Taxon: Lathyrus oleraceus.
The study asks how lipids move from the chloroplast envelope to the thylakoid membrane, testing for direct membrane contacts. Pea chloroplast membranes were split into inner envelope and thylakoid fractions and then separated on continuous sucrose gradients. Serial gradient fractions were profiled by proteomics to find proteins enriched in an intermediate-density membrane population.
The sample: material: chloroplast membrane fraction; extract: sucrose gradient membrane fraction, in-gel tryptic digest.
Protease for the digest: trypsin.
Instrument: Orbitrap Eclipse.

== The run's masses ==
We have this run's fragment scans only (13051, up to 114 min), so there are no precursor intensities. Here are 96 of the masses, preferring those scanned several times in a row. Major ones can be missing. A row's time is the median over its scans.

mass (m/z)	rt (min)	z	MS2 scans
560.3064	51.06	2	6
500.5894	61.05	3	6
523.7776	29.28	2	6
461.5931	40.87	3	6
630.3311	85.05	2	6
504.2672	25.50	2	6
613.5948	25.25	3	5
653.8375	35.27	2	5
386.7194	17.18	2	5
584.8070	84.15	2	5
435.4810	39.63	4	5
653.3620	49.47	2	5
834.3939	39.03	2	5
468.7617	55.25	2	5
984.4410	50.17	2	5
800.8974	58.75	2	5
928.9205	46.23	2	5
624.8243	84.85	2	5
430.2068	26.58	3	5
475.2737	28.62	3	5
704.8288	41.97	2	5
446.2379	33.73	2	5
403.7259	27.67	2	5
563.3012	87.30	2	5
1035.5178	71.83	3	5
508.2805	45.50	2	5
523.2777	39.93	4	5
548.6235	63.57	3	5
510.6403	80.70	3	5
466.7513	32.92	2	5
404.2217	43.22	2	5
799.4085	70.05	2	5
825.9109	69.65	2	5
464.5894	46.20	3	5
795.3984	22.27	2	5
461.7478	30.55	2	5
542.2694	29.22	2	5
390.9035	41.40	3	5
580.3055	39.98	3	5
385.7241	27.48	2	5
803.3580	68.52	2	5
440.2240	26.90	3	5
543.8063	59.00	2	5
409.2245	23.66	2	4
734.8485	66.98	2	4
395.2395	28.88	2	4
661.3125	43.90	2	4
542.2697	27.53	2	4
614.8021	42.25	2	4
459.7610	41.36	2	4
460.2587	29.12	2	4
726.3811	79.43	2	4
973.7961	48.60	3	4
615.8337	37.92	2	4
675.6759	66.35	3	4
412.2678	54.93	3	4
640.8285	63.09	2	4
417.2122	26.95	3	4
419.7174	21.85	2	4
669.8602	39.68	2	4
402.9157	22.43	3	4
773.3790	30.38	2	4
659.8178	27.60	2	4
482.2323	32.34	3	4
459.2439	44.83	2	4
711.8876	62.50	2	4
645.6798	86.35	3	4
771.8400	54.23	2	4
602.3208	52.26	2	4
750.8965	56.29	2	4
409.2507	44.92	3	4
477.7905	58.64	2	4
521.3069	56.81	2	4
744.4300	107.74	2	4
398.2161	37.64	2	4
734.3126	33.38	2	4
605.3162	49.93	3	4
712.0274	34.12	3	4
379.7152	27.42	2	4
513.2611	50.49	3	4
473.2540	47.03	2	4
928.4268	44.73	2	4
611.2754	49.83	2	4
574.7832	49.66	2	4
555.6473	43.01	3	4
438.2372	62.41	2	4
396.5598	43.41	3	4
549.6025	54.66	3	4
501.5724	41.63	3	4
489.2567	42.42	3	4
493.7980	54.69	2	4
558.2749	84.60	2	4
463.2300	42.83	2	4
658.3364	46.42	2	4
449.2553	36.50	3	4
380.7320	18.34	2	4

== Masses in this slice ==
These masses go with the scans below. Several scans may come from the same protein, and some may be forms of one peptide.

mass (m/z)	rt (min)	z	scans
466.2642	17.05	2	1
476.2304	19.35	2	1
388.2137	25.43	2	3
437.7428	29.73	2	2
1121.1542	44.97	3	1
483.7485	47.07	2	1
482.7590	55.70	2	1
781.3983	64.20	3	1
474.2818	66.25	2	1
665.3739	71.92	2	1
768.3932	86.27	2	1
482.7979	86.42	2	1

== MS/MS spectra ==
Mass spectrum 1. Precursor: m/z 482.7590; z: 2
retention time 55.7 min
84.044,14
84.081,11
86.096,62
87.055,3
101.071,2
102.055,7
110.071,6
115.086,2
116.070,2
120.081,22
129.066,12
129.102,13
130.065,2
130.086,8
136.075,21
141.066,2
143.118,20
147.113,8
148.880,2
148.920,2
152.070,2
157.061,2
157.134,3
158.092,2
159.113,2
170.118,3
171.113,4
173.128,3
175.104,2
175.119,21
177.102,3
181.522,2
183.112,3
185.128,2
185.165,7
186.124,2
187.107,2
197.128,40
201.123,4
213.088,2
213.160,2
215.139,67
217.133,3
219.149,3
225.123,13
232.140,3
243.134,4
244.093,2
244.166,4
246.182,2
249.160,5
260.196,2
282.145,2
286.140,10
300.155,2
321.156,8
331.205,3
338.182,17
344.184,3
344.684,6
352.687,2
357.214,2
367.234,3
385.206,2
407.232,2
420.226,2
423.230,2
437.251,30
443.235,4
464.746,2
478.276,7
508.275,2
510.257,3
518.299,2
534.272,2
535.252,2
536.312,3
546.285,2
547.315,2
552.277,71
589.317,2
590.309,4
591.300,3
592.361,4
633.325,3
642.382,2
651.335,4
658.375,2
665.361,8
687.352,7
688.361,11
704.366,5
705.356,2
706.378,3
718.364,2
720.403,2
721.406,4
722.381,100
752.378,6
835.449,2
Assignment: EIGLDVYR
Probability correct: 99%
Protein: Uncharacterized protein (KIW84_044373, A0A9D5AVB5)
Interpreted peaks: y1 = 175.12, y2 = 338.18, y3 = 437.25, y4 = 552.28, y5 = 665.36, y6 = 722.38, b2 = 243.13, b3 = 300.16, y1-NH3 = 158.09, y2-NH3 = 321.16, y3-NH3 = 420.23, y4-H2O = 534.27, y4-NH3 = 535.25, y6-H2O = 704.37, y6-NH3 = 705.36, y6-H2O++ = 352.69, b2-H2O = 225.12, b3-H2O = 282.15, b5-H2O = 510.26, a1 = 102.06, a2 = 215.14, IG-CO internal = 143.12, IG internal = 171.11, GLD internal = 286.14, GLDV internal = 385.21, imm. E-H2O = 84.04, imm. L/I = 86.10, imm. Y = 136.08

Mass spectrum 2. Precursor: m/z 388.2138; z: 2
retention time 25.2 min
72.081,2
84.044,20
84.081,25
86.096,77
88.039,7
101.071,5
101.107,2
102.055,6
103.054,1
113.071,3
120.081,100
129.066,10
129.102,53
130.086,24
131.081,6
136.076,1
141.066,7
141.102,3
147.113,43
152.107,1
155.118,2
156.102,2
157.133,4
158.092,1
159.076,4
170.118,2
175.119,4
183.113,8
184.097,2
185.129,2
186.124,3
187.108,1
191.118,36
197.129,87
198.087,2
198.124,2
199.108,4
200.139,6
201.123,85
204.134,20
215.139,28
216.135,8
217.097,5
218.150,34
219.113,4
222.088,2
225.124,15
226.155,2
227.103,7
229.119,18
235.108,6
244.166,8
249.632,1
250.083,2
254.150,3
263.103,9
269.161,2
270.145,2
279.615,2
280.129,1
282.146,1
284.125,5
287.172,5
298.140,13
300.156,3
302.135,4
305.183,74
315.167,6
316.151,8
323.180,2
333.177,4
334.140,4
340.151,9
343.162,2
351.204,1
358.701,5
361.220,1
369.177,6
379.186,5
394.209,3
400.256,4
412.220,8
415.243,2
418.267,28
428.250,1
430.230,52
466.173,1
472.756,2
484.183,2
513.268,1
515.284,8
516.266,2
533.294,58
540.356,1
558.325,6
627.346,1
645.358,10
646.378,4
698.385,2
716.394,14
Assignment: ELDLSAK
Probability correct: 99%
Protein: Tetratricopeptide repeat domain-containing protein pyg7 (KIW84_065046, A0A9D5A6Y0)
Interpreted peaks: y1 = 147.11, y2 = 218.15, y3 = 305.18, y4 = 418.27, y5 = 533.29, y6 = 646.38, y1-H2O = 129.10, y1-NH3 = 130.09, y2-H2O = 200.14, y2-NH3 = 201.12, y3-H2O = 287.17, y4-H2O = 400.26, y5-H2O = 515.28, y5-NH3 = 516.27, b2-H2O = 225.12, b3-H2O = 340.15, a1 = 102.06, a2 = 215.14, SA-CO internal = 131.08, SA-H2O internal = 141.07, SA internal = 159.08, LD internal = 229.12, DLS-H2O internal = 298.14, DLS internal = 316.15, imm. E-H2O = 84.04, imm. K-NH3 = 84.08, imm. L/I = 86.10, imm. D = 88.04, imm. K = 101.11
Looks chimeric with: AFDLASKPEGK, charge 3, m/z 388.21; its peaks: y2 = 204.13, b2 = 219.11, y3 = 333.18, b3 = 334.14, y4 = 430.23, y5 = 558.33, y6 = 645.36, y7 = 716.39

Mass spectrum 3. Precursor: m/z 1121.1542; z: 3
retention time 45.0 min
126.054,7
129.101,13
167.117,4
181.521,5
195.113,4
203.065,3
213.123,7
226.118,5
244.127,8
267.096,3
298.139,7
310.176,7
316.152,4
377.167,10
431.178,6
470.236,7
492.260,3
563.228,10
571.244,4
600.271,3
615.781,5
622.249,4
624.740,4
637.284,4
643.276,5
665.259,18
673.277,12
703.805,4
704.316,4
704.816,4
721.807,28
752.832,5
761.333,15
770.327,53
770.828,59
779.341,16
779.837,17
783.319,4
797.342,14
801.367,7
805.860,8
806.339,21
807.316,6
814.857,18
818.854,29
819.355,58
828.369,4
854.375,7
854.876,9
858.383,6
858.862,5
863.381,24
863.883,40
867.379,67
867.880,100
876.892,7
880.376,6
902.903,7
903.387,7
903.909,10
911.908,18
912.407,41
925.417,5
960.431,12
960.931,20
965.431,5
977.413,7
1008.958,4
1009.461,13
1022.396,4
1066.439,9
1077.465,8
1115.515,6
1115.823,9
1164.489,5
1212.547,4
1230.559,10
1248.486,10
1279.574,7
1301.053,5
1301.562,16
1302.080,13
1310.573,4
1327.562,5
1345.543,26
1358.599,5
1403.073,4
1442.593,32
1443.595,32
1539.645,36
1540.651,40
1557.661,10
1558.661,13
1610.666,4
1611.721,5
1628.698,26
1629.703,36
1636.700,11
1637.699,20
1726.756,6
Assignment: none found

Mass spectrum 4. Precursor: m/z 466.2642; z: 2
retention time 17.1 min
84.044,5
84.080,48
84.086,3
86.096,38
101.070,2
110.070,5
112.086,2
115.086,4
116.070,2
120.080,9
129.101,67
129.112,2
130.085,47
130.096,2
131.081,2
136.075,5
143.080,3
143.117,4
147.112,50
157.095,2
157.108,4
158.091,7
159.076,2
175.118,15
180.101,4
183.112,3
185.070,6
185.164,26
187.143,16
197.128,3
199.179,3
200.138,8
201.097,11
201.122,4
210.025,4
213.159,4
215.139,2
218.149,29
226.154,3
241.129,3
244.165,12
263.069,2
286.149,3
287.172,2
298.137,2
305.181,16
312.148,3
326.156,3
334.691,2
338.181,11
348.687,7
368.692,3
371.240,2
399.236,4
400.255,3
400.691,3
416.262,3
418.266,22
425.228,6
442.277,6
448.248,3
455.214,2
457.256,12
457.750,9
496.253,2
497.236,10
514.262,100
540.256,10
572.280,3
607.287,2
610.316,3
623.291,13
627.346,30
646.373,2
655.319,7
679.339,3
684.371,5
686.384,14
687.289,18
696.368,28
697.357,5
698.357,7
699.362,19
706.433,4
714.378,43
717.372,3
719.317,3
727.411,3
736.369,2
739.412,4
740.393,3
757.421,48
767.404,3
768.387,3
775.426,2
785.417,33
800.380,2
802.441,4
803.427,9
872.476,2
Against scan 2, the neutral mass is about 156.10 Da heavier. The peaks in common include scan 2's y1, y2, y3, y4 and y6.
Assignment: RELDLSAK
Probability correct: 99%
Protein: Tetratricopeptide repeat domain-containing protein pyg7 (KIW84_065046, A0A9D5A6Y0)
Interpreted peaks: y1 = 147.11, y2 = 218.15, y3 = 305.18, y4 = 418.27, y6 = 646.37, y7 = 775.43, b2 = 286.15, b3 = 399.24, b4 = 514.26, b5 = 627.35, b6 = 714.38, b7 = 785.42, y1-H2O = 129.10, y1-NH3 = 130.09, y2-H2O = 200.14, y2-NH3 = 201.12, y3-H2O = 287.17, y4-H2O = 400.26, b4-H2O = 496.25, b4-NH3 = 497.24, b5-NH3 = 610.32, b6-H2O = 696.37, b6-NH3 = 697.36, b6-H2O++ = 348.69, b7-H2O = 767.40, b7-NH3 = 768.39, a1 = 129.11, a3 = 371.24, a6 = 686.38, a7 = 757.42, precursor-H2O++ = 457.26, precursor-NH3++ = 457.75, SA-CO internal = 131.08, SA internal = 159.08, imm. E-H2O = 84.04, imm. K-NH3 = 84.08, imm. L/I = 86.10, imm. R-NH3 = 112.09

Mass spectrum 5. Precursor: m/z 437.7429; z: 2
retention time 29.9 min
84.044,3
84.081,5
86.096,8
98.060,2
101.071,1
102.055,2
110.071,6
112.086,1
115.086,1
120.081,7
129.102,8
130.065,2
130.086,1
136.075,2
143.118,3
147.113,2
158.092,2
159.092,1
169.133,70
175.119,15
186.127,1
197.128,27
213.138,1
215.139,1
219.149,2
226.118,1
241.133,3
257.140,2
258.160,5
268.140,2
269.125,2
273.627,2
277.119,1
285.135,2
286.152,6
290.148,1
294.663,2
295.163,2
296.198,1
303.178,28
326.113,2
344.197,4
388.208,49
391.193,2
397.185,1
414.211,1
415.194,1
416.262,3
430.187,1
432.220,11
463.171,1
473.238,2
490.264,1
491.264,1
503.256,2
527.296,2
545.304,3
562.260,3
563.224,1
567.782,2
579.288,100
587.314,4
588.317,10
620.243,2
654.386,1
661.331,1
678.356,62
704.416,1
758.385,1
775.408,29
Assignment: VPVFEQR
Probability correct: 99%
Protein: Variant 2 (KIW84_020221, A0A9D4Y6L2)
Interpreted peaks: y1 = 175.12, y2 = 303.18, y3 = 432.22, y4 = 579.29, y4++ = 290.15, y5 = 678.36, y6 = 775.41, y6++ = 388.21, b2 = 197.13, b3 = 296.20, y1-NH3 = 158.09, y2-NH3 = 286.15, y3-H2O = 414.21, y3-NH3 = 415.19, y4-NH3 = 562.26, y5-NH3 = 661.33, y6-NH3 = 758.39, a2 = 169.13, FE internal = 277.12, PVF internal = 344.20, PVFE internal = 473.24, imm. E-H2O = 84.04, imm. Q = 101.07, imm. E = 102.06, imm. R-NH3 = 112.09, imm. F = 120.08

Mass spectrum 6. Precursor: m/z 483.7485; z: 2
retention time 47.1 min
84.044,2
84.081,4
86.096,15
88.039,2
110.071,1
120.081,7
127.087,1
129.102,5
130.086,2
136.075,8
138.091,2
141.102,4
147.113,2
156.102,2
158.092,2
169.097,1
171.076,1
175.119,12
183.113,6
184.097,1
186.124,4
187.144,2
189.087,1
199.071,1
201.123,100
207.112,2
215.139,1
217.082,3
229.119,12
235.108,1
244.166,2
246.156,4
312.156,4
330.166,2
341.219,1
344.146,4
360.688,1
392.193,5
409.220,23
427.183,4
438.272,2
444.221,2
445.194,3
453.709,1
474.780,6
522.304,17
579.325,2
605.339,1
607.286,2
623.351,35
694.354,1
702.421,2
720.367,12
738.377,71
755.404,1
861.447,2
Assignment: DLDTIYAR
Probability correct: 99%
Protein: Uncharacterized protein (KIW84_020886, A0A9D5B382)
Interpreted peaks: y1 = 175.12, y2 = 246.16, y3 = 409.22, y4 = 522.30, y5 = 623.35, y6 = 738.38, b2 = 229.12, b3 = 344.15, b4 = 445.19, y1-NH3 = 158.09, y3-NH3 = 392.19, y5-H2O = 605.34, y6-H2O = 720.37, y6-H2O++ = 360.69, b4-H2O = 427.18, a1 = 88.04, a2 = 201.12, TI-CO internal = 187.14, DT-CO internal = 189.09, DT-H2O internal = 199.07, YA-CO internal = 207.11, TI internal = 215.14, DT internal = 217.08, YA internal = 235.11, LDT-H2O internal = 312.16, LDT internal = 330.17, imm. L/I = 86.10, imm. Y = 136.08

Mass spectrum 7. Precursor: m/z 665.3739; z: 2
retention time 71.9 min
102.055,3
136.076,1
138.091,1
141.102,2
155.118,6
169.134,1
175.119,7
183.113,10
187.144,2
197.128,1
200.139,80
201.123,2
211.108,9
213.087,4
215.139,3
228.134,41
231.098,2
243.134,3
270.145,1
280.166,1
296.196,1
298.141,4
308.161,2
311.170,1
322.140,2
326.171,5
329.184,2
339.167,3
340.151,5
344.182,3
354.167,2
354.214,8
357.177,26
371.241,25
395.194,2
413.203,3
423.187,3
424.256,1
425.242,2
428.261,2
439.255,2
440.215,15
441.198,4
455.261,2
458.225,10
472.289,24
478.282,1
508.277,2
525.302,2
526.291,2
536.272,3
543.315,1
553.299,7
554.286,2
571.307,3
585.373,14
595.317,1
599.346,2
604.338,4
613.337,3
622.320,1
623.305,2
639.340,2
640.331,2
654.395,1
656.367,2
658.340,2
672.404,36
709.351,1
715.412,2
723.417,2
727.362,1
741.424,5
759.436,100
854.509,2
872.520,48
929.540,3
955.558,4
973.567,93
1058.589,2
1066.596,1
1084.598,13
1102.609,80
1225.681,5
Assignment: NLETLSSLTPVR
Probability correct: 99%
Protein: RRM domain-containing protein (KIW84_030064, A0A9D5AYW5)
Interpreted peaks: y1 = 175.12, y3 = 371.24, y4 = 472.29, y5 = 585.37, y6 = 672.40, y7 = 759.44, y8 = 872.52, y9 = 973.57, y10 = 1102.61, b2 = 228.13, b3 = 357.18, b4 = 458.23, b5 = 571.31, b6 = 658.34, y3-NH3 = 354.21, y4-NH3 = 455.26, y6-H2O = 654.40, y7-H2O = 741.42, y8-H2O = 854.51, y9-H2O = 955.56, y9-H2O++ = 478.28, y10-H2O = 1084.60, y11-H2O++ = 599.35, b2-NH3 = 211.11, b3-H2O = 339.17, b3-NH3 = 340.15, b4-H2O = 440.22, b4-NH3 = 441.20, b5-H2O = 553.30, b5-NH3 = 554.29, b6-H2O = 640.33, b7-H2O = 727.36, a2 = 200.14, a3 = 329.18, a5 = 543.32, precursor-H2O++ = 656.37, PV-CO internal = 169.13, LS-H2O internal = 183.11, TL-CO internal = 187.14, PV internal = 197.13, LS internal = 201.12, ET-H2O internal = 213.09, TL internal = 215.14, ET internal = 231.10, LE internal = 243.13, LET-H2O internal = 326.17, LET internal = 344.18, imm. E = 102.06

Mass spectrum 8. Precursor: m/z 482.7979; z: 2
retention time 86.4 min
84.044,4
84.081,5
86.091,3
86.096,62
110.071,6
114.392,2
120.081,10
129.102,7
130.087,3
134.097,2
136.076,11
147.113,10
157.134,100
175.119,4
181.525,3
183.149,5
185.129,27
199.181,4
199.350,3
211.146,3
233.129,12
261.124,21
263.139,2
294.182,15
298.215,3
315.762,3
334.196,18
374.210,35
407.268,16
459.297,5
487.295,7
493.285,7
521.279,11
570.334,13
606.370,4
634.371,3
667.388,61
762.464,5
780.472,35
Assignment: AILPYLFK
Probability correct: 99%
Protein: GST N-terminal domain-containing protein (KIW84_010029, A0A9D5B978)
Interpreted peaks: y1 = 147.11, y2 = 294.18, y3 = 407.27, y4 = 570.33, y5 = 667.39, y5++ = 334.20, y6 = 780.47, b2 = 185.13, b3 = 298.22, y1-H2O = 129.10, y1-NH3 = 130.09, a2 = 157.13, LP-CO internal = 183.15, LP internal = 211.15, PY-CO internal = 233.13, PY internal = 261.12, LPY internal = 374.21, ILPY internal = 487.30, PYLF internal = 521.28, imm. K-NH3 = 84.08, imm. L/I = 86.10, imm. F = 120.08, imm. Y = 136.08

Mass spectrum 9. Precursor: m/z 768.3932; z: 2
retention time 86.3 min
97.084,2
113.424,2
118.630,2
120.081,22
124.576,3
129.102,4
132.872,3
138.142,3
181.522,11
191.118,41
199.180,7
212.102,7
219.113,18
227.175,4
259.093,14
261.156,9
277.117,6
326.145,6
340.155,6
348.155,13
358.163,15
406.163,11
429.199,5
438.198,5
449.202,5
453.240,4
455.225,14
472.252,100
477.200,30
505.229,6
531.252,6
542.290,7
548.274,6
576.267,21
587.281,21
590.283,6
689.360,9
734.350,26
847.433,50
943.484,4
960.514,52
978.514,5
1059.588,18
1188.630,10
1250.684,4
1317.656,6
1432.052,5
Assignment: AFEEVILFDPNNK
Probability correct: 99%
Protein: Tetratricopeptide repeat domain-containing protein pyg7 (KIW84_065046, A0A9D5A6Y0)
Interpreted peaks: y2 = 261.16, y4 = 472.25, y5 = 587.28, y6 = 734.35, y7 = 847.43, y8 = 960.51, y9 = 1059.59, y10 = 1188.63, y11 = 1317.66, b2 = 219.11, b3 = 348.16, b4 = 477.20, b5 = 576.27, b6 = 689.36, y1-H2O = 129.10, y4-NH3 = 455.23, y8-NH3 = 943.48, a2 = 191.12, a4 = 449.20, a5 = 548.27, IL-CO internal = 199.18, PN internal = 212.10, IL internal = 227.18, EE internal = 259.09, FE internal = 277.12, PNN internal = 326.15, EEV internal = 358.16, FEE internal = 406.16, FEEV internal = 505.23, imm. F = 120.08

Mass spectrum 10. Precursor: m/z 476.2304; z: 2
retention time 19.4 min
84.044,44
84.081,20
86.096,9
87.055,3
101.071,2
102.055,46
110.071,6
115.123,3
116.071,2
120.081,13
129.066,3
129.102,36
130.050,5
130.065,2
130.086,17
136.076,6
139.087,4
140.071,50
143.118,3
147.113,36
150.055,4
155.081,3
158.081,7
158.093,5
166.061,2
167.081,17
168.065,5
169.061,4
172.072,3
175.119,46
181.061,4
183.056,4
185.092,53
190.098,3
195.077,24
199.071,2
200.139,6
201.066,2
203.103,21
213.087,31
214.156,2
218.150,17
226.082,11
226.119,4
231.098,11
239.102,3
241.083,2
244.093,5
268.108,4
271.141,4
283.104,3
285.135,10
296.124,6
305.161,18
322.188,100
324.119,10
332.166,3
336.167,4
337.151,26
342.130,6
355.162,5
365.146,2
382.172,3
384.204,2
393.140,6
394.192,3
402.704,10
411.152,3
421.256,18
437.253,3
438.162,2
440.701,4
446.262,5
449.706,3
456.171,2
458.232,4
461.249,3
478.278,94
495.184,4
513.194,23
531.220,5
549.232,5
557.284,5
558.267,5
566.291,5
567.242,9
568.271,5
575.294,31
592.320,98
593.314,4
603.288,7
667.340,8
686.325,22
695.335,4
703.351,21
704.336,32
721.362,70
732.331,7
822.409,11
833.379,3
Assignment: ETENGVFR
Probability correct: 99%
Protein: Variant 2 (KIW84_020221, A0A9D4Y6L2)
Interpreted peaks: y1 = 175.12, y2 = 322.19, y3 = 421.26, y4 = 478.28, y5 = 592.32, y6 = 721.36, y7 = 822.41, b2 = 231.10, y1-NH3 = 158.09, y2-NH3 = 305.16, y4-NH3 = 461.25, y5-NH3 = 575.29, y6-H2O = 703.35, y6-NH3 = 704.34, y7-H2O++ = 402.70, b2-H2O = 213.09, b3-H2O = 342.13, b4-H2O = 456.17, b5-H2O = 513.19, a1 = 102.06, a2 = 203.10, NG internal = 172.07, EN-H2O internal = 226.08, EN internal = 244.09, NGV internal = 271.14, imm. E-H2O = 84.04, imm. N = 87.06, imm. F = 120.08

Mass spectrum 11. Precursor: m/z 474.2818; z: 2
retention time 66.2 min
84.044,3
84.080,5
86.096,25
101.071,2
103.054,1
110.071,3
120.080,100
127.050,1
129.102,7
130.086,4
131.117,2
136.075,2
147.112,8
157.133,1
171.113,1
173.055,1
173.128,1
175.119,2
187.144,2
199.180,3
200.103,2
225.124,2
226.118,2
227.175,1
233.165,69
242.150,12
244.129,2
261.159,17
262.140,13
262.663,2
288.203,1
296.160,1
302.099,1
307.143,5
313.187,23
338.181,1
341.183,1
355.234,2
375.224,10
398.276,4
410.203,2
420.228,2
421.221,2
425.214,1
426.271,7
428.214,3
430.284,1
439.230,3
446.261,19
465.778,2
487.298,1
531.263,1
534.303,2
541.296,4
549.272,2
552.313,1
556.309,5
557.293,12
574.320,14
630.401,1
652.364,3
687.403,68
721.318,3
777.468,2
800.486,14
Assignment: FLLQAIDK
Probability correct: 99%
Protein: Tetratricopeptide repeat domain-containing protein pyg7 (KIW84_065046, A0A9D5A6Y0)
Interpreted peaks: y1 = 147.11, y2 = 262.14, y3 = 375.22, y4 = 446.26, y5 = 574.32, y6 = 687.40, y7 = 800.49, b2 = 261.16, y1-H2O = 129.10, y1-NH3 = 130.09, y2-H2O = 244.13, y5-NH3 = 557.29, b5-NH3 = 556.31, a2 = 233.17, LL-CO internal = 199.18, QA internal = 200.10, LL internal = 227.18, LQ internal = 242.15, LQA internal = 313.19, LLQ internal = 355.23, LLQA internal = 426.27, QAID internal = 428.21, imm. Q-NH3 = 84.04, imm. K-NH3 = 84.08, imm. L/I = 86.10, imm. Q = 101.07, imm. F = 120.08
Looks chimeric with: SLHTLFGDELC(cam)K, charge 3, m/z 473.90; its peaks: y2 = 307.14, b3 = 338.18, y3 = 420.23, b4 = 439.23, y4 = 549.27, b5 = 552.31, y6 = 721.32

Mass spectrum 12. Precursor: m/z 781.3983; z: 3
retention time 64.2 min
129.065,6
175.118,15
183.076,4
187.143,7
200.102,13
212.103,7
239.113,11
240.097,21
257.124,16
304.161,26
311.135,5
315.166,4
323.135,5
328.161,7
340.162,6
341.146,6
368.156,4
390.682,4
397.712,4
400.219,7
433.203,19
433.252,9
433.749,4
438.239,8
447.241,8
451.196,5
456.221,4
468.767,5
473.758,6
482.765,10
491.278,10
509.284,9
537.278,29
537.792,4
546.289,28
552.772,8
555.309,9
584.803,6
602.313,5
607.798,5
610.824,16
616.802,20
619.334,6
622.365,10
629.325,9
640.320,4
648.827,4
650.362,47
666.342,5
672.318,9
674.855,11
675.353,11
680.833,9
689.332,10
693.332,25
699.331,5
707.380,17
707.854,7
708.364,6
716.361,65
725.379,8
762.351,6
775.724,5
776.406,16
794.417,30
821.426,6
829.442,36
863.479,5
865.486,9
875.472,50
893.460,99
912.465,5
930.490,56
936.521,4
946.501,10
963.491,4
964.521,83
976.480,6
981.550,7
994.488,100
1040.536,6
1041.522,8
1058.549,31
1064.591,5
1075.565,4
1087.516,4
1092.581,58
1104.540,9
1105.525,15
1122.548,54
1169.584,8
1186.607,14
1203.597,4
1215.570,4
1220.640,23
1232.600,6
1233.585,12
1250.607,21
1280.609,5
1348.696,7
Assignment: TGIQHIGSVAQQQTLSM(ox)IEER
Probability correct: 99%
Protein: Uncharacterized protein (KIW84_073813, A0A9D4ZW25)
Interpreted peaks: y1 = 175.12, y2 = 304.16, y3 = 433.20, y4 = 546.29, y6++ = 390.68, y8 = 994.49, y9 = 1122.55, y10 = 1250.61, b4 = 400.22, b5 = 537.28, b6 = 650.36, b7 = 707.38, b8 = 794.42, b8++ = 397.71, b10 = 964.52, b10++ = 482.77, b11 = 1092.58, b12 = 1220.64, b12++ = 610.82, b13 = 1348.70, b13++ = 674.86, b14++ = 725.38, y5-CH4SO = 629.33, y6-CH4SO = 716.36, y6-H2O = 762.35, y7-CH4SO = 829.44, y8-CH4SO = 930.49, y8-H2O = 976.48, y9-CH4SO = 1058.55, y9-H2O = 1104.54, y9-NH3 = 1105.53, y9-H2O++ = 552.77, y10-CH4SO = 1186.61, y10-H2O = 1232.60, y10-NH3 = 1233.59, y10-H2O++ = 616.80, y11-H2O++ = 680.83, b8-H2O = 776.41, b9-H2O = 875.47, b9-H2O++ = 438.24, b10-H2O++ = 473.76, b11-H2O++ = 537.79, b12-NH3++ = 602.31, b13-NH3++ = 666.34, a5 = 509.28, a6 = 622.37, a10 = 936.52, a11 = 1064.59, precursor-NH3+++ = 775.72, AQ internal = 200.10, QQ internal = 257.12, GSVA internal = 315.17, AQQ internal = 328.16, AQQQ internal = 456.22, b13++ 13C = 675.35

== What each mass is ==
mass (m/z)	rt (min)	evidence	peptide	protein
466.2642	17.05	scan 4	RELDLSAK	Tetratricopeptide repeat domain-containing protein pyg7 (A0A9D5A6Y0)
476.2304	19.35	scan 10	ETENGVFR	Variant 2 (A0A9D4Y6L2)
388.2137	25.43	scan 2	ELDLSAK	Tetratricopeptide repeat domain-containing protein pyg7 (A0A9D5A6Y0)
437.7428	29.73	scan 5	VPVFEQR	Variant 2 (A0A9D4Y6L2)
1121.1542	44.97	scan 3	unlabelled	-
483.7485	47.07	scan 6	DLDTIYAR	Uncharacterized protein (A0A9D5B382)
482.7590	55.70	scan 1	EIGLDVYR	Uncharacterized protein (A0A9D5AVB5)
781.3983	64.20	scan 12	TGIQHIGSVAQQQTLSM(ox)IEER	Uncharacterized protein (A0A9D4ZW25)
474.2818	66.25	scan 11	FLLQAIDK	Tetratricopeptide repeat domain-containing protein pyg7 (A0A9D5A6Y0)
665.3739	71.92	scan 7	NLETLSSLTPVR	RRM domain-containing protein (A0A9D5AYW5)
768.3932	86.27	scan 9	AFEEVILFDPNNK	Tetratricopeptide repeat domain-containing protein pyg7 (A0A9D5A6Y0)
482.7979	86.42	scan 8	AILPYLFK	GST N-terminal domain-containing protein (A0A9D5B978)

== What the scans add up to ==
- Scans 2, 4, 9 and 11: 4 peptides of Tetratricopeptide repeat domain-containing protein pyg7 (KIW84_065046, A0A9D5A6Y0). These scans cover residues 169-176, 211-218 and 283-295 of its 319 residues.
- Scans 5 and 10: 2 peptides of Variant 2 (KIW84_020221, A0A9D4Y6L2). These scans cover residues 206-213 and 398-404 of its 673 residues.